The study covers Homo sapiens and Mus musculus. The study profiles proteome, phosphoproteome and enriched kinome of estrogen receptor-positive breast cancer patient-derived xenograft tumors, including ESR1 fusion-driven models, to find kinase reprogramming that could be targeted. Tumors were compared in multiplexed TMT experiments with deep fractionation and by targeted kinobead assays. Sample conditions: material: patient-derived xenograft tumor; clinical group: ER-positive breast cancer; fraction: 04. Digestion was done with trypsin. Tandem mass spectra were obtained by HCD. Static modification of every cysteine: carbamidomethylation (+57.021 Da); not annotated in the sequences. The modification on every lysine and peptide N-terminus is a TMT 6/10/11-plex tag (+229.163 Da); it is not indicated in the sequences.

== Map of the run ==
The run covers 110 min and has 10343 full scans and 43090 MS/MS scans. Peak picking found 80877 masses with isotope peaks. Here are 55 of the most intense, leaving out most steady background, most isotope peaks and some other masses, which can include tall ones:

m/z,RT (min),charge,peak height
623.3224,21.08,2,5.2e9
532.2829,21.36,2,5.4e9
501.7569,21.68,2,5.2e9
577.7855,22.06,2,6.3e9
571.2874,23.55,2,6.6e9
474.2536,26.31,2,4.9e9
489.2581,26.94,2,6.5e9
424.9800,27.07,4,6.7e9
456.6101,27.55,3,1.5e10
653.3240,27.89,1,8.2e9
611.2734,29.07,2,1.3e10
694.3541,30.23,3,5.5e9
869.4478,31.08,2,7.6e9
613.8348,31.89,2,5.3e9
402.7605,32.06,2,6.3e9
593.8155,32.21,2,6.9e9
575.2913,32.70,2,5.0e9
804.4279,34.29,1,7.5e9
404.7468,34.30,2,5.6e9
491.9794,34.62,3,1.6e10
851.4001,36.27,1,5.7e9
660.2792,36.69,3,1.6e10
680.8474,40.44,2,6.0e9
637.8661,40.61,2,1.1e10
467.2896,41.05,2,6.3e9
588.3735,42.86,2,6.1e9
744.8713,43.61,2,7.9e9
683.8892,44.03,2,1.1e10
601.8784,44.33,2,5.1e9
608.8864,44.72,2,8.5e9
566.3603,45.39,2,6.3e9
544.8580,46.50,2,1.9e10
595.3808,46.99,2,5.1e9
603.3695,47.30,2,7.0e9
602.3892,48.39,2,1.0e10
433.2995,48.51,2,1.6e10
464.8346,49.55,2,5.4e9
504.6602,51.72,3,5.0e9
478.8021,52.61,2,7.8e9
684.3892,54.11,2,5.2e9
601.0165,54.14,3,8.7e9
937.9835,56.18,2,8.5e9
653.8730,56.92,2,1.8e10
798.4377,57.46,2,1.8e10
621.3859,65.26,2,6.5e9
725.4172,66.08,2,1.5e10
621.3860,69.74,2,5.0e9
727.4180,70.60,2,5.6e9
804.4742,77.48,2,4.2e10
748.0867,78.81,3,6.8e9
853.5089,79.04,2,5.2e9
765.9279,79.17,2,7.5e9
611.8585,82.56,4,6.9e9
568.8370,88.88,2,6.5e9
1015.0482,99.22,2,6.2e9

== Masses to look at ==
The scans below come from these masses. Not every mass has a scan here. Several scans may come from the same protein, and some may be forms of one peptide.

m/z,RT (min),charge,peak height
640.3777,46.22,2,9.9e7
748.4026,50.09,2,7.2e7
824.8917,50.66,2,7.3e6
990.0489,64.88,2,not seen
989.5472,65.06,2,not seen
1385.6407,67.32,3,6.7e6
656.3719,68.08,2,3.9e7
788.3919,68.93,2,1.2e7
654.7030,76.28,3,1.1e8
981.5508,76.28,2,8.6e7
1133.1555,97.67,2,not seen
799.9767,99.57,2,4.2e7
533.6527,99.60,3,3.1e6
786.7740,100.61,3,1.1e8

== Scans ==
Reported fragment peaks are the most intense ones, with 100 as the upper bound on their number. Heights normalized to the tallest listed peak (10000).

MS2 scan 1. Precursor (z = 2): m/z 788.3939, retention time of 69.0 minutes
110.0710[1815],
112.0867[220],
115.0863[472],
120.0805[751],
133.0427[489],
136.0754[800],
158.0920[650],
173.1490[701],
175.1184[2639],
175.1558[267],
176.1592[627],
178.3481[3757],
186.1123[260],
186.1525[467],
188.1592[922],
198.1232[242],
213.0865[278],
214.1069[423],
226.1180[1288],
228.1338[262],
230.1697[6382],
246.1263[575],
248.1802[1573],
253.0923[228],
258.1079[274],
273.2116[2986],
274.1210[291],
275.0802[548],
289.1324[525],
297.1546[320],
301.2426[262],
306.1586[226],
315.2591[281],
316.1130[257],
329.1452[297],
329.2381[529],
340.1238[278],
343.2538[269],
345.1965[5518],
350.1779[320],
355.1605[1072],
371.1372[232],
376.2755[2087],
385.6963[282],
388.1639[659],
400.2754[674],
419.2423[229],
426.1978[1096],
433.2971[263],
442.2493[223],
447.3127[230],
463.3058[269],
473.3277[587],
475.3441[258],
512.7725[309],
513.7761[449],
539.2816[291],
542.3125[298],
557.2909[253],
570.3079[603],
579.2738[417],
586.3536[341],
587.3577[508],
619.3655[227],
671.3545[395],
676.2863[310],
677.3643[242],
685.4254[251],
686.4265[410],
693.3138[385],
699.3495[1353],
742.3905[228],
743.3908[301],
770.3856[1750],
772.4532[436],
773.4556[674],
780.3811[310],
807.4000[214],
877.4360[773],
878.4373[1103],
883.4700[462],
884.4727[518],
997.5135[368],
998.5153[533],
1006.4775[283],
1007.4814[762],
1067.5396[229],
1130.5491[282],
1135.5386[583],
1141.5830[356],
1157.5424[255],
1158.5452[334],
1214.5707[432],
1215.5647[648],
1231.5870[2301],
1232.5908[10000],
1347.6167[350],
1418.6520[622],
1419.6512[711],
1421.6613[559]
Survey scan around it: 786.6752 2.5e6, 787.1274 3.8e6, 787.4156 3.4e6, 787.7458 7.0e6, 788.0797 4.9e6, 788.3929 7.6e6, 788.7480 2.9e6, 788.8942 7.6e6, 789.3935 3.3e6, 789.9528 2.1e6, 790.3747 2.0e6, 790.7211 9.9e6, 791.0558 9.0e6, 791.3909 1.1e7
Proposed peptide: DPQEAINCLMR
Conf.: 0.99
Alternatives: none close
Source protein: Alpha-soluble NSF attachment protein (NAPA, P54920, Homo sapiens)
Fragment annotation: immonium R-NH3 at 112.09, immonium C(cam) at 133.04, y1-NH3 at 158.09, y1 at 175.12, cleaved tag at 230.17, y2-NH3 at 289.13, y2 at 306.16, QEA internal at 329.15, b1 at 345.20, PQE internal at 355.16, INC internal at 388.16, y3 at 419.24, PQEA internal at 426.20, b2 at 442.25, PQEAI internal at 539.28, a3 at 542.31, b3 at 570.31, y4 at 579.27, a4 at 671.35, y5-NH3 at 676.29, y5 at 693.31, b4 at 699.35, a5 at 742.39, b5 at 770.39, y7 at 877.44, b6 at 883.47, b6 iso1 at 884.47, b7 at 997.51, y8 at 1006.48, b8 at 1157.54, b8 iso1 at 1158.55, y10-NH3 at 1214.57, y10-NH3 iso1 at 1215.56, y10 at 1231.59

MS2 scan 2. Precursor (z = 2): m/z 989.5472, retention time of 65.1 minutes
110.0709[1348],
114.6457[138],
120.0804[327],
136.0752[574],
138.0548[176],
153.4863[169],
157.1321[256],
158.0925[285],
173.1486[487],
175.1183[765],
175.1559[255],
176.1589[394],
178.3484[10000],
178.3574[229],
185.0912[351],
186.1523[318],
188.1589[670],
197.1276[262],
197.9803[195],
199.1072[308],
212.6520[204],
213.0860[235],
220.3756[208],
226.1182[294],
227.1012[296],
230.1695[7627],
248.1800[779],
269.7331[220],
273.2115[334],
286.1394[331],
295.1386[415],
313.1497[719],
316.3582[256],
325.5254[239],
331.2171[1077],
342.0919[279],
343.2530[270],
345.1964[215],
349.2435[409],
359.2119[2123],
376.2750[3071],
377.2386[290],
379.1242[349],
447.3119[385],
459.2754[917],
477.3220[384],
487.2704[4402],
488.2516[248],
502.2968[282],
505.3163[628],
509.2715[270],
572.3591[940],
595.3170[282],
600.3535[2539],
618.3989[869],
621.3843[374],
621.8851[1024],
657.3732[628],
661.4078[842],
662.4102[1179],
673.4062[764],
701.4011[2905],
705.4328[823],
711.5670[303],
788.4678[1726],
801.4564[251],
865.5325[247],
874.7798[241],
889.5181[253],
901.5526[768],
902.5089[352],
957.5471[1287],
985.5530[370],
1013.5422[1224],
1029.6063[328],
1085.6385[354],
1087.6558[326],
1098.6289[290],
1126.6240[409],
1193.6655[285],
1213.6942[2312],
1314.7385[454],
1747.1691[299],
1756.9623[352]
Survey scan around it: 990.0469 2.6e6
Proposed peptide: EQLTPSQIM[+15.9949]SLEK
Conf.: 0.99
Alternatives: none close
Source protein: Transcription factor A, mitochondrial (TFAM, Q00059, Homo sapiens)
Fragment annotation: cleaved tag at 230.17, TPS internal at 286.14, PSQ-H2O internal at 295.14, PSQ internal at 313.15, a1 at 331.22, b1 at 359.21, y1 at 376.28, a2 at 459.28, b2 at 487.27, y2 at 505.32, a3 at 572.36, b3 at 600.35, y3 at 618.40, a4 at 673.41, b4 at 701.40, y4 at 705.43, y5-CH4SO at 788.47, y6-CH4SO at 901.55, precursor-CH4SO++ at 957.55, a7 at 985.55, b7 at 1013.54, y7-CH4SO at 1029.61, a8 at 1098.63, b8 at 1126.62, y9-CH4SO at 1213.69, y10-CH4SO at 1314.74

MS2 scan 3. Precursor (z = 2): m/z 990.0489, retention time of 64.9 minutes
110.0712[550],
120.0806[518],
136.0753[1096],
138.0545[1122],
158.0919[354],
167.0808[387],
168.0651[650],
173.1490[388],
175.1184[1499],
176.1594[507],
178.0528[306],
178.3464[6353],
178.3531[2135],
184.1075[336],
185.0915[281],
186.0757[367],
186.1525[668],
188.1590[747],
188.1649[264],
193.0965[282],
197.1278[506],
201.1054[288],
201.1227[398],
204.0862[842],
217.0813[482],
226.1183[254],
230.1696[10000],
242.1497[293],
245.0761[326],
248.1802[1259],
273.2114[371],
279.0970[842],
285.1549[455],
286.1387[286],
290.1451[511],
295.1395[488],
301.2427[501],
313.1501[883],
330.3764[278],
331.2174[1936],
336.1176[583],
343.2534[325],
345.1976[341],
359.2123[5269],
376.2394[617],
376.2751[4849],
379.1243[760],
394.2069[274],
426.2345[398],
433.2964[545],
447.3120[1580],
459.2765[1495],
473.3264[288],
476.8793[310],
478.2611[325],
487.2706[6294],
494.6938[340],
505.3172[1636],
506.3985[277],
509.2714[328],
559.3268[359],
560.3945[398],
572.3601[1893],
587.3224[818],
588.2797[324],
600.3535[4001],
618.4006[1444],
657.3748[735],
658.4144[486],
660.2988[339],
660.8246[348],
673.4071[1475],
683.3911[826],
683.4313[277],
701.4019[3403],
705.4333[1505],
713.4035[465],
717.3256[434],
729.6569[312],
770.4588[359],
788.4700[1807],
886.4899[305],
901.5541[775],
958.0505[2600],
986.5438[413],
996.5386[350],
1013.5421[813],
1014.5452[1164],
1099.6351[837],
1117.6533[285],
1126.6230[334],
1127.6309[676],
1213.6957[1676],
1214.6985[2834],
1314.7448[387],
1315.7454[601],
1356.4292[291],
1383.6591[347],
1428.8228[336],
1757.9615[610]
Proposed peptide: EQLTPSQIM[+15.9949]SLEK picked at isotope +1
Conf.: 0.99
Alternatives: none close
Source protein: Transcription factor A, mitochondrial (TFAM, Q00059, Homo sapiens)
Fragment annotation: cleaved tag at 230.17, TPS internal at 286.14, PSQ-H2O internal at 295.14, PSQ internal at 313.15, a1 at 331.22, b1 at 359.21, y1 at 376.28, PSQI internal at 426.23, a2 at 459.28, b2 at 487.27, y2 at 505.32, a3 at 572.36, b3 at 600.35, y3 at 618.40, PSQIM[+15.9949]S internal at 660.30, a4 at 673.41, b4-H2O at 683.39, b4 at 701.40, y4 at 705.43, y5-CH4SO at 788.47, y6-CH4SO at 901.55, b7 at 1013.54, b7 iso1 at 1014.55, b8 at 1126.62, b8 iso1 at 1127.63, y9-CH4SO at 1213.70, y9-CH4SO iso1 at 1214.70, y10-CH4SO at 1314.74, y10-CH4SO iso1 at 1315.75

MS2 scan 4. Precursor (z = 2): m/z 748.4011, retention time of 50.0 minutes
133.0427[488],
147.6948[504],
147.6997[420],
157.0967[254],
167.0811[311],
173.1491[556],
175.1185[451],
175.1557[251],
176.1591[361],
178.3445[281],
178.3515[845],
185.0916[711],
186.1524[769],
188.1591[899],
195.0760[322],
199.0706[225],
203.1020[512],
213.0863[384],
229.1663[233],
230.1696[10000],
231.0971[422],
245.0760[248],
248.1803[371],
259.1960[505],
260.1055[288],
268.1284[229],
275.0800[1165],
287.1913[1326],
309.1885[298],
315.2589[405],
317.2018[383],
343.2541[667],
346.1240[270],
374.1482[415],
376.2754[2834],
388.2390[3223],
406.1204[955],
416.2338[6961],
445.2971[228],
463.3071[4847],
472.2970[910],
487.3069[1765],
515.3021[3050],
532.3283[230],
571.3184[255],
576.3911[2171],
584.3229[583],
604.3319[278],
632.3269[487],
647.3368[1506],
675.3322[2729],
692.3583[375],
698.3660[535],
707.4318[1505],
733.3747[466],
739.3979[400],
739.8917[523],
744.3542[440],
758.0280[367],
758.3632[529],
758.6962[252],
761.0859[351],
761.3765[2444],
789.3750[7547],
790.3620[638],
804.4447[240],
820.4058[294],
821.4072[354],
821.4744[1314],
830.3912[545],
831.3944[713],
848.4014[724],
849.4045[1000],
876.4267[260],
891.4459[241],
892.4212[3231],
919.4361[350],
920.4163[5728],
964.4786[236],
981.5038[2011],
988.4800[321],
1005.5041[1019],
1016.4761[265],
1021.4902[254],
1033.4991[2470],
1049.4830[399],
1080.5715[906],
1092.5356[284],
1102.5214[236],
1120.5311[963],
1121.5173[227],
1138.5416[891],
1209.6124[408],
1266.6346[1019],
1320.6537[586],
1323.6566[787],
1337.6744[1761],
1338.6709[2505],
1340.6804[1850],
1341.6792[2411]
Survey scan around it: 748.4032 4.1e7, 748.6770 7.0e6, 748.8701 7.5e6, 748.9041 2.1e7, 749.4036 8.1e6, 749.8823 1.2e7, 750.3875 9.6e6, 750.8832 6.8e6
Proposed peptide: GEVCNMISK
Conf.: 0.99
Alternatives: none close
Source protein: Centromere/kinetochore protein zw10 homolog (ZW10, O43264, Homo sapiens)
Fragment annotation: immonium C(cam) at 133.04, cleaved tag at 230.17, a1 at 259.20, VC internal at 260.11, CN internal at 275.08, b1 at 287.19, VCN internal at 374.15, y1 at 376.28, a2 at 388.24, CNM internal at 406.12, b2 at 416.23, y2-H2O at 445.30, y2 at 463.31, a3 at 487.31, b3 at 515.30, y3 at 576.39, a4 at 647.34, b4 at 675.33, y4 at 707.43, precursor-H2O++ at 739.40, precursor-NH3++ at 739.89, a5 at 761.38, b5 at 789.38, y5-NH3 at 804.44, y5 at 821.47, a6 at 892.42, b6 at 920.42, y6-NH3 at 964.48, y6 at 981.50, a7 at 1005.50, b7-NH3 at 1016.48, b7 at 1033.50, y7 at 1080.57, a8 at 1092.54, b8-H2O at 1102.52, b8 at 1120.53, y8 at 1209.61

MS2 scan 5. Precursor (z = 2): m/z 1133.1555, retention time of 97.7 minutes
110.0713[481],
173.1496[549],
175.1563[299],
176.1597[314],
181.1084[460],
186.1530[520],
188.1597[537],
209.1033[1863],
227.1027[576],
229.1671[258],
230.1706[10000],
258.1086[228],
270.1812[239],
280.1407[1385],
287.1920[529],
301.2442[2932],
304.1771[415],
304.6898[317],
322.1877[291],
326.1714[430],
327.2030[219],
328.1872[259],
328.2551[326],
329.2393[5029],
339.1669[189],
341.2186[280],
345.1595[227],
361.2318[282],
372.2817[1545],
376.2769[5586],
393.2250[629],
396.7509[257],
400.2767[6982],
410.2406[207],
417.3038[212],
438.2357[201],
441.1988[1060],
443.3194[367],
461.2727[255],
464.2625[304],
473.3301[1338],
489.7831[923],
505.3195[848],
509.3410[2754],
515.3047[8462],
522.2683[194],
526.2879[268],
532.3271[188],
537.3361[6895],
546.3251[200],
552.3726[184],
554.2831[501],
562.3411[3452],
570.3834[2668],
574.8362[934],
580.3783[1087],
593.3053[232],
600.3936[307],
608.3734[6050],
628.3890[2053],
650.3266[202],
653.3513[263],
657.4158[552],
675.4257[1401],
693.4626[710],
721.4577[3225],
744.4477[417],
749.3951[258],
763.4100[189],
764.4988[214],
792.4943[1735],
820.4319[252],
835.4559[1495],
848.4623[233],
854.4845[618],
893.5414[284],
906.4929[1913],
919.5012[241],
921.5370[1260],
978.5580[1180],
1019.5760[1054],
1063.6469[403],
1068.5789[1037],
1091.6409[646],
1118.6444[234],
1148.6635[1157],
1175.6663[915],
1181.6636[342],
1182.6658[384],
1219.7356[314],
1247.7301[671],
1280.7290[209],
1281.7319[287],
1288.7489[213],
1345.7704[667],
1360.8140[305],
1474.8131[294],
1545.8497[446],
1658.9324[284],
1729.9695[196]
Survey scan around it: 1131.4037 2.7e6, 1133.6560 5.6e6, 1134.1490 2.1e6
Proposed peptide: GLDIPEVDLVIQSSPPK
Conf.: 0.99
Alternatives: none close
Source protein: Nucleolar RNA helicase 2 (DDX21, Q9NR30, Homo sapiens)
Fragment annotation: cleaved tag at 230.17, b1 at 287.19, DIP internal at 326.17, VDL internal at 328.19, VIQ internal at 341.22, a2 at 372.28, y1 at 376.28, b2 at 400.28, PEVD internal at 441.20, y2 at 473.33, b3 at 515.30, y3-H2O at 552.37, PEVDL internal at 554.28, y3 at 570.38, a4 at 600.39, b4 at 628.39, PEVDLV internal at 653.35, y4 at 657.42, y5 at 744.45, b6 at 854.48, b8 at 1068.58, b9 at 1181.66, b9 iso1 at 1182.67, b10 at 1280.73, b10 iso1 at 1281.73

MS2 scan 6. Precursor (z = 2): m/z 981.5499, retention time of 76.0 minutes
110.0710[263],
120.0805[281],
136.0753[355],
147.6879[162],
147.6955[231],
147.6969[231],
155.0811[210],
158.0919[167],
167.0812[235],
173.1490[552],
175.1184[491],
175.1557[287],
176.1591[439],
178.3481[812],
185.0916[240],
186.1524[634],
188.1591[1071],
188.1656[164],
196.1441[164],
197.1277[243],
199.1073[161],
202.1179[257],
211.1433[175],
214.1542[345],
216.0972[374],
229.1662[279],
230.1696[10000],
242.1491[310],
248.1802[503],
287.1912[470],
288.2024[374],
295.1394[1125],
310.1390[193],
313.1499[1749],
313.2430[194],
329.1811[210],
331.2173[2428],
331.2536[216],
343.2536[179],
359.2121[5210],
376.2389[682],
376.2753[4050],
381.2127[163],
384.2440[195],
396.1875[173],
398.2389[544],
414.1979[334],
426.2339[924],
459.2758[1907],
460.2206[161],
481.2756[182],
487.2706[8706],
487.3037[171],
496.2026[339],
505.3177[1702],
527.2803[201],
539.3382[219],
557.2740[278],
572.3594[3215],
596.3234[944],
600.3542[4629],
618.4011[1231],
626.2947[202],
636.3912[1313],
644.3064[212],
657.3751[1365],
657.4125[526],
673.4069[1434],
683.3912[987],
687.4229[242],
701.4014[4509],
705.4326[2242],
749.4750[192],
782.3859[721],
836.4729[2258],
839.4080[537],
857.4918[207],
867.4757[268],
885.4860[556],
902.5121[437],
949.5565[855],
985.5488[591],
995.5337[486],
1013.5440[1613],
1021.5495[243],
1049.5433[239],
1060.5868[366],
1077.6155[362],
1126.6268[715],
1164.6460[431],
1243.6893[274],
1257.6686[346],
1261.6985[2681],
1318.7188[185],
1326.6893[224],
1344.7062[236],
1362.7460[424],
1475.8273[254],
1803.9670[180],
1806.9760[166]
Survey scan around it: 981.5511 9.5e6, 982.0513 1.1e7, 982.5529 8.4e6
Relative to scan 2, the neutral mass is about 15.99 Da lighter. Shared peaks include scan 2's b3, b4, b7, b8, y1, y2, y3 and y4.
Proposed peptide: EQLTPSQIMSLEK
Conf.: 0.99
Alternatives: none close
Source protein: Transcription factor A, mitochondrial (TFAM, Q00059, Homo sapiens)
Fragment annotation: PS-H2O internal at 167.08, PS internal at 185.09, TP internal at 199.11, QL-CO internal at 214.15, SQ internal at 216.10, cleaved tag at 230.17, QL internal at 242.15, PSQ-H2O internal at 295.14, PSQ internal at 313.15, SQI internal at 329.18, a1 at 331.22, b1 at 359.21, y1 at 376.28, TPSQ internal at 414.20, PSQI internal at 426.23, a2 at 459.28, SQIM internal at 460.22, b2 at 487.27, y2-H2O at 487.30, y2 at 505.32, PSQIM internal at 557.27, a3 at 572.36, b3 at 600.35, y3 at 618.40, PSQIMS internal at 644.31, a4 at 673.41, b4-H2O at 683.39, y4-H2O at 687.42, b4 at 701.40, y4 at 705.43, y5 at 836.47, a6 at 857.49, b6-H2O at 867.48, b6 at 885.49, y6 at 949.56, a7 at 985.55, b7-H2O at 995.53, b7 at 1013.54, y7-NH3 at 1060.59, y7 at 1077.62, b8 at 1126.63, y8 at 1164.65, y9-H2O at 1243.69, b9 at 1257.67, y9 at 1261.70, b10-H2O at 1326.69, b10 at 1344.71, y10 at 1362.75, y11 at 1475.83

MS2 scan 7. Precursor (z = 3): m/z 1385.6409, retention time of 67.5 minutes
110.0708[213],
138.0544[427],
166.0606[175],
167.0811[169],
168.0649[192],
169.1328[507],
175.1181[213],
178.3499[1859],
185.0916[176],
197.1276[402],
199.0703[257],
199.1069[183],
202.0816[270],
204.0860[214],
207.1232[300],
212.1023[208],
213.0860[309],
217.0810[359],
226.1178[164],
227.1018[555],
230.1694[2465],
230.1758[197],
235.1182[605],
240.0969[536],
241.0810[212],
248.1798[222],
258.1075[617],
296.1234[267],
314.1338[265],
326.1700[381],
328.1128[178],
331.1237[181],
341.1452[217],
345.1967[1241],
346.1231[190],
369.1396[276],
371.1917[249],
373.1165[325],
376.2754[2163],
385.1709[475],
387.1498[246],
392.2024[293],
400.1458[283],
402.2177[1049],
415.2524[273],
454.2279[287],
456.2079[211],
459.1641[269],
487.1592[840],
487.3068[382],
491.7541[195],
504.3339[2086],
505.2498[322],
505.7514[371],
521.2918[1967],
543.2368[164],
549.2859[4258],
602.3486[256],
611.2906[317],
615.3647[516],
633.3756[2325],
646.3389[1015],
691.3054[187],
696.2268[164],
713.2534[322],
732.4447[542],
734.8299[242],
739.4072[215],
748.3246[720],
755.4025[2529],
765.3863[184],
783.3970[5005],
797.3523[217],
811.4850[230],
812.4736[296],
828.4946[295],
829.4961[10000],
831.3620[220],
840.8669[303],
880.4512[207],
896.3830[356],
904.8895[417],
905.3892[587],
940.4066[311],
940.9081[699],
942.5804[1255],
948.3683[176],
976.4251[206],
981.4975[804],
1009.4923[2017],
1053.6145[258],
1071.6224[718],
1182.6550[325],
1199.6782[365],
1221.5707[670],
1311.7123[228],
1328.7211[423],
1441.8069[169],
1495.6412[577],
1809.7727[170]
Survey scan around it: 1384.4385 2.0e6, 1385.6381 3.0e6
Proposed peptide: N[+0.9840]GFPHPEPDCNPSEAASEESNSEIEQEIPVEQK picked at isotope +1
Conf.: 0.90
Alternatives: none close
Source protein: Nucleolar RNA helicase 2 (DDX21, Q9NR30, Homo sapiens)
Fragment annotation: immonium H at 110.07, PS-H2O internal at 167.08, PV-CO internal at 169.13, PS internal at 185.09, PV internal at 197.13, SE-H2O internal at 199.07, PE-CO internal at 199.11, SN internal at 202.08, PH-CO internal at 207.12, NP internal at 212.10, PD internal at 213.09, SE internal at 217.08, PE internal at 227.10, cleaved tag at 230.17, PH internal at 235.12, EQ-H2O internal at 240.10, EQ internal at 258.11, PSE-H2O internal at 296.12, PSE internal at 314.13, PVE internal at 326.17, SEE-H2O internal at 328.11, ESN internal at 331.12, b1 at 345.20, SEE internal at 346.12, EQE-H2O internal at 369.14, IEQ internal at 371.19, PDC internal at 373.12, y1 at 376.28, PSEA internal at 385.17, EQE internal at 387.15, b5++ at 392.20, b2 at 402.22, y5++ at 415.25, PVEQ internal at 454.23, PSEAA internal at 456.21, CNPS internal at 459.16, PDCN internal at 487.16, y2-NH3 at 487.31, y2 at 504.33, b7++ at 505.25, b7++ iso1 at 505.75, a3 at 521.29, PSEAAS internal at 543.24, b3 at 549.29, b9++ at 611.29, y3-H2O at 615.36, y3 at 633.38, b4 at 646.34, b10++ at 691.31, PEPDCN internal at 713.25, y4 at 732.44, b11++ at 748.32, a5 at 755.40, b5-H2O at 765.39, b5 at 783.40, y5-H2O at 811.49, y5-NH3 at 812.47, y5 at 829.50, b13-H2O++ at 831.36, b6 at 880.45, b14-NH3++ at 896.38, b14++ at 904.89, b14++ iso1 at 905.39, b15++ at 940.41, b15++ iso1 at 940.91, y6 at 942.58, a7 at 981.50, b7 at 1009.49, y7-H2O at 1053.61, y7 at 1071.62, y8-NH3 at 1182.66, y8 at 1199.68, b9 at 1221.57, y9 at 1328.72, y10 at 1441.81, b11 at 1495.64

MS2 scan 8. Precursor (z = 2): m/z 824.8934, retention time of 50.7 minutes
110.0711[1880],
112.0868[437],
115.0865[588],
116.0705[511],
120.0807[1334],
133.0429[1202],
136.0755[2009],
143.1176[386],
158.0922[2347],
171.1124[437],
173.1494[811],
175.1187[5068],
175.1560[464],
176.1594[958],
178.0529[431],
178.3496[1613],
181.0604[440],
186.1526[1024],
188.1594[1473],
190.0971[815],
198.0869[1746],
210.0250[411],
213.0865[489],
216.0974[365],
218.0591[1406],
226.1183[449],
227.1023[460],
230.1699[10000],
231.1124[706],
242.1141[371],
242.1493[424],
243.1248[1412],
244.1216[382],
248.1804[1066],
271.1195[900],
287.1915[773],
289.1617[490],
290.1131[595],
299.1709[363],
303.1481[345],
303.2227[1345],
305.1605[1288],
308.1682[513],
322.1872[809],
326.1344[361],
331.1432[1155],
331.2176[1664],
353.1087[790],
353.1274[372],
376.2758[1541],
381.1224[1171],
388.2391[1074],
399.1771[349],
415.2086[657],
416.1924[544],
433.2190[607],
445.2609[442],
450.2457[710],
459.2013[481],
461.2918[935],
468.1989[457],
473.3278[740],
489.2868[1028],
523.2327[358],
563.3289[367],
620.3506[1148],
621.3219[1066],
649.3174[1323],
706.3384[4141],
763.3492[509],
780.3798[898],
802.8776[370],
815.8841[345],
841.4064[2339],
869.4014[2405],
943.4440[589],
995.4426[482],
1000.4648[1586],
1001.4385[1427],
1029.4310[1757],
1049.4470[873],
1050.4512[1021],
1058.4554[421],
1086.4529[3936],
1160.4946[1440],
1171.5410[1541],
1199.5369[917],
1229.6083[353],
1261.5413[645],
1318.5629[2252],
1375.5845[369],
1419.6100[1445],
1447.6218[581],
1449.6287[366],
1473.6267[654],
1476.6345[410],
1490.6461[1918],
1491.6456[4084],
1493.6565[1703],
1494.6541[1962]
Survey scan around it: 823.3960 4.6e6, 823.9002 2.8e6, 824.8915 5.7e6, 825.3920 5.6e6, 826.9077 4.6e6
Proposed peptide: TGTCGYCGLQFR
Conf.: 0.99
Alternatives: none close
Source protein: NADH dehydrogenase [ubiquinone] iron-sulfur protein 6, mitochondrial (NDUFS6, O75380, Homo sapiens)
Fragment annotation: immonium R-NH3 at 112.09, immonium F at 120.08, immonium C(cam) at 133.04, immonium Y at 136.08, y1-NH3 at 158.09, y1 at 175.12, cleaved tag at 230.17, GLQ internal at 299.17, a1 at 303.22, y2-NH3 at 305.16, y2 at 322.19, CGL internal at 331.14, b1 at 331.22, CGY internal at 381.12, b2 at 388.24, y3-NH3 at 433.22, y3 at 450.25, CGLQ internal at 459.20, a3 at 461.29, b3 at 489.29, y4 at 563.33, y5 at 620.35, a4 at 621.32, b4 at 649.32, b5 at 706.34, y6-NH3 at 763.35, y6 at 780.38, precursor-H2O++ at 815.88, a6 at 841.41, b6 at 869.40, y7 at 943.44, y8 at 1000.46, a7 at 1001.44, b7 at 1029.43, a8 at 1058.46, b8 at 1086.45, y9 at 1160.49, a9 at 1171.54, b9 at 1199.54, y10 at 1261.54, y11 at 1318.56

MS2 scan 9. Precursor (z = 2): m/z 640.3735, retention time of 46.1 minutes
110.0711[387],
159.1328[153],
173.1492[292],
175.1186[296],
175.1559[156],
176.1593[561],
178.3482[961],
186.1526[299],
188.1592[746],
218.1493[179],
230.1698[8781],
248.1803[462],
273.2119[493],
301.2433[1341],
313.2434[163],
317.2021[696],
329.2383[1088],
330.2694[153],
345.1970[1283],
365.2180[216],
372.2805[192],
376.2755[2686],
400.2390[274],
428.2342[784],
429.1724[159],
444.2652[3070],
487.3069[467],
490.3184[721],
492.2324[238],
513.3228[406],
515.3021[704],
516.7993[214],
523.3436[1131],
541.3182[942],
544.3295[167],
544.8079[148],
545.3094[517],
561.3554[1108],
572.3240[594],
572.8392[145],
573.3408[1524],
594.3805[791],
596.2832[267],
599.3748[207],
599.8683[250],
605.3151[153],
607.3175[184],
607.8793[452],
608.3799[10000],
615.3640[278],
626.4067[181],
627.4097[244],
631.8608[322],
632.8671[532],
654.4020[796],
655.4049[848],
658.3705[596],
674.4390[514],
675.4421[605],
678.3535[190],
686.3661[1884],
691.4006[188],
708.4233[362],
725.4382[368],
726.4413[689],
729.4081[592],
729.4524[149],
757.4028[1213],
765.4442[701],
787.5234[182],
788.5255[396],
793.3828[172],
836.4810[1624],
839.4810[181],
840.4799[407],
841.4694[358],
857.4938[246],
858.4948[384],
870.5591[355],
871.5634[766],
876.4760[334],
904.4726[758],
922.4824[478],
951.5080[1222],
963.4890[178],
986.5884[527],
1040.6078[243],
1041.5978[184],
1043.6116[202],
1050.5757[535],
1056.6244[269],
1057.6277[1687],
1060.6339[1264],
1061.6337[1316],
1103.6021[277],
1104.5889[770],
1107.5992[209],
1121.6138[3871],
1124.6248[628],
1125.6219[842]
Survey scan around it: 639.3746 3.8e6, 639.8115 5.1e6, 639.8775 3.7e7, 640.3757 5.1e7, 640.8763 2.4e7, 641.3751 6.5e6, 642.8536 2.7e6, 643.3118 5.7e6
Proposed peptide: VDAGNAFK
Conf.: 0.99
Alternatives: none close
Source protein: Alpha-soluble NSF attachment protein (NAPA, P54920, Homo sapiens)
Fragment annotation: cleaved tag at 230.17, a1 at 301.24, b1 at 329.24, y1 at 376.28, b2 at 444.27, a3 at 487.31, b3 at 515.30, y2 at 523.34, a4 at 544.33, b4 at 572.32, y3 at 594.38, precursor-NH3++ at 631.86, a5 at 658.37, b5 at 686.37, y4-NH3 at 691.40, y4 at 708.42, a6 at 729.41, b6 at 757.40, y5 at 765.44, y6 at 836.48, a7 at 876.48, b7 at 904.47, y7 at 951.51

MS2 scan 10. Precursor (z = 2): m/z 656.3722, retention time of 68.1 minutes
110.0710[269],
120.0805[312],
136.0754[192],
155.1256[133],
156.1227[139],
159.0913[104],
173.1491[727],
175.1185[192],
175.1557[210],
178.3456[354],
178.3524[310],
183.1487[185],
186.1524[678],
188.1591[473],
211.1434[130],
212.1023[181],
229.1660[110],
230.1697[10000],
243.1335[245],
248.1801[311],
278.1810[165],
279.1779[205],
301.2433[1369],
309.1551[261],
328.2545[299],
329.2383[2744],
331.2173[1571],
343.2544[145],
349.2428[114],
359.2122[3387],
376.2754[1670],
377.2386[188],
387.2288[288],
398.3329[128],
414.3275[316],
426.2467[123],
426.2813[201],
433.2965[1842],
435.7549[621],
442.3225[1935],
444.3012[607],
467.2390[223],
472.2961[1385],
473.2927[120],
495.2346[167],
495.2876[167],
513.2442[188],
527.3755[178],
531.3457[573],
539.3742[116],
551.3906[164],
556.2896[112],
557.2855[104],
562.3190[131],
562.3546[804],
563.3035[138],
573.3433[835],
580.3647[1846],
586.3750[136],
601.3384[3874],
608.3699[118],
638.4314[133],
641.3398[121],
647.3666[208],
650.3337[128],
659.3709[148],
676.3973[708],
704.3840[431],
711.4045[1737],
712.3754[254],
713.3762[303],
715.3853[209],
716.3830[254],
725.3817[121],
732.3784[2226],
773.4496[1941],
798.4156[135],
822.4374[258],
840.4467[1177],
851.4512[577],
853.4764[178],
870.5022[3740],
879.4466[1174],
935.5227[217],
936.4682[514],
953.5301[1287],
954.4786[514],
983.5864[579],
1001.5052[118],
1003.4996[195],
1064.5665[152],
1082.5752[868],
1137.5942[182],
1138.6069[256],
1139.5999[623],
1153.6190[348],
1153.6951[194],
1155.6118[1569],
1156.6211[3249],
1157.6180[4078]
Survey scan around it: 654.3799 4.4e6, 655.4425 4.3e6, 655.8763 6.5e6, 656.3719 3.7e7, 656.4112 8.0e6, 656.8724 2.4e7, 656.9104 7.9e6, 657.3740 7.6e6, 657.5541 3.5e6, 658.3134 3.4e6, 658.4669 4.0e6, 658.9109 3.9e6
Proposed peptide: ELEMFGK
Conf.: 0.99
Alternatives: none close
Source protein: Inactive tyrosine-protein kinase 7 (PTK7, Q13308, Homo sapiens)
Fragment annotation: immonium F at 120.08, cleaved tag at 230.17, a1 at 331.22, b1 at 359.21, y1 at 376.28, y2 at 433.30, a2 at 444.30, b2 at 472.30, a3 at 573.34, y3 at 580.36, b3 at 601.34, precursor-H2O++ at 647.37, a4 at 704.38, y4 at 711.40, b4 at 732.38, y5-H2O at 822.44, y5 at 840.45, a5 at 851.45, b5 at 879.45, y6-H2O at 935.52, b6 at 936.47, y6 at 953.53
Probable co-eluting peptide: VLPPNWK/2 at m/z 656.41, with b2 at 442.32, b3 at 539.37, y2 at 562.35, y3 at 676.40, y4 at 773.45, y5 at 870.50, y6 at 983.59

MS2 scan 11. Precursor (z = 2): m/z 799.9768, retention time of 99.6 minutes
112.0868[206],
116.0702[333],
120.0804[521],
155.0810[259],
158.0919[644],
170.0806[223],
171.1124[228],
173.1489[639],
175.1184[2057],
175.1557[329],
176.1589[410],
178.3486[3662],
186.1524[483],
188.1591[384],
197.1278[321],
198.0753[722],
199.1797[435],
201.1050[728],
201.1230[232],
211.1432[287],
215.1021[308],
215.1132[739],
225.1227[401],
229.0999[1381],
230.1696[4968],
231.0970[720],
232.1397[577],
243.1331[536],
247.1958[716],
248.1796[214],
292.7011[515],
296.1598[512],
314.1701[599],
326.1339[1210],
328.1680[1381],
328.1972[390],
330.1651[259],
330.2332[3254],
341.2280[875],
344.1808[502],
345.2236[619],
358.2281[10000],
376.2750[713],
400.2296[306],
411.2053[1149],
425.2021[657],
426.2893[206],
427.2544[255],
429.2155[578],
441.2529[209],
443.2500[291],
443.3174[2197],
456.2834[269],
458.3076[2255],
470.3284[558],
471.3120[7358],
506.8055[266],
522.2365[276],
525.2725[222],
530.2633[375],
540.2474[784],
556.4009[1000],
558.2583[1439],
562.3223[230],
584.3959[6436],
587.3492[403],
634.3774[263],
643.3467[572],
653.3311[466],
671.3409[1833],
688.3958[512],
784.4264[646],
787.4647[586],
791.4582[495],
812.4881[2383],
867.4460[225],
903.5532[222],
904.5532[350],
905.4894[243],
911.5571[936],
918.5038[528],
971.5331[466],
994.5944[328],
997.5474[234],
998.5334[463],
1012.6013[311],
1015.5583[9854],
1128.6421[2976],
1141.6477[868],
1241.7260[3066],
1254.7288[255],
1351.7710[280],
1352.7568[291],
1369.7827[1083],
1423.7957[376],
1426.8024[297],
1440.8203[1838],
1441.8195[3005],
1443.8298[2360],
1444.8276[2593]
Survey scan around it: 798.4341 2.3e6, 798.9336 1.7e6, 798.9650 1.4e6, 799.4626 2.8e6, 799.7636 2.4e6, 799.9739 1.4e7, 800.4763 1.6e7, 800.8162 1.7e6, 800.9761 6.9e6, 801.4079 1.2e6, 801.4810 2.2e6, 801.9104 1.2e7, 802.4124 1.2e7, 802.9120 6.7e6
Proposed peptide: QIIPMVTELIGR
Conf.: 0.99
Alternatives: none close
Source protein: Mitochondrial ribosome-associated GTPase 1 (MTG1, Q9BT17, Homo sapiens)
Fragment annotation: immonium R-NH3 at 112.09, y1-NH3 at 158.09, IG internal at 171.11, y1 at 175.12, PM-CO internal at 201.11, VT internal at 201.12, IP internal at 211.14, y2-NH3 at 215.11, EL-H2O internal at 225.12, PM internal at 229.10, cleaved tag at 230.17, TE internal at 231.10, y2 at 232.14, EL internal at 243.13, PMV internal at 328.17, y3-NH3 at 328.20, VTE internal at 330.17, a1 at 330.23, TEL internal at 344.18, y3 at 345.22, b1 at 358.23, PMVT internal at 429.22, IPMV internal at 441.25, VTEL internal at 443.25, a2 at 443.32, y4 at 458.31, b2 at 471.31, a3 at 556.40, PMVTE internal at 558.26, b3 at 584.40, y5 at 587.35, PMVTEL internal at 671.34, y6 at 688.40, y7 at 787.46, precursor-NH3++ at 791.46, b5 at 812.49, b6 at 911.56, y8 at 918.50, b7-H2O at 994.59, y9-H2O at 997.55, y9-NH3 at 998.53, b7 at 1012.60, y9 at 1015.56, y10 at 1128.64, b8 at 1141.65, y11 at 1241.73, b9 at 1254.73

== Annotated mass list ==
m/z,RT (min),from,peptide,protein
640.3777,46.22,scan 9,VDAGNAFK,NAPA
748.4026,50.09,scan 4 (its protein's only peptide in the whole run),GEVCNMISK,ZW10 (rests on one peptide)
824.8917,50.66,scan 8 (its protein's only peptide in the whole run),TGTCGYCGLQFR,NDUFS6 (rests on one peptide)
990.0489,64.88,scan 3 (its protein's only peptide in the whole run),EQLTPSQIM[+15.9949]SLEK picked at isotope +1,TFAM (rests on one peptide)
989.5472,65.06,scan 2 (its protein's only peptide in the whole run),EQLTPSQIM[+15.9949]SLEK,TFAM (rests on one peptide)
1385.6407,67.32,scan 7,N[+0.9840]GFPHPEPDCNPSEAASEESNSEIEQEIPVEQK picked at isotope +1,DDX21
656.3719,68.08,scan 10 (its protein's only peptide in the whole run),ELEMFGK,PTK7 (rests on one peptide)
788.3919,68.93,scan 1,DPQEAINCLMR,NAPA
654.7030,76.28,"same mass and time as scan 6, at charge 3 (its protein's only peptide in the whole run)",EQLTPSQIMSLEK,TFAM (rests on one peptide)
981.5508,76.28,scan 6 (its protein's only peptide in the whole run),EQLTPSQIMSLEK,TFAM (rests on one peptide)
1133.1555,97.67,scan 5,GLDIPEVDLVIQSSPPK,DDX21
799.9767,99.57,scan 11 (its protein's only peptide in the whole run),QIIPMVTELIGR,MTG1 (rests on one peptide)
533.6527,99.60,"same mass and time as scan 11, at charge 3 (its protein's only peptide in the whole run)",QIIPMVTELIGR,MTG1 (rests on one peptide)
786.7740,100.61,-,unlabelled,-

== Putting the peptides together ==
- Scans 1 and 9: 2 peptides of Alpha-soluble NSF attachment protein (NAPA, P54920, Homo sapiens). These scans cover residues 86-93 and 96-106 of its 295 residues.
- Scans 5 and 7: 2 peptides of Nucleolar RNA helicase 2 (DDX21, Q9NR30, Homo sapiens). These scans cover residues 152-184 and 500-516 of its 783 residues.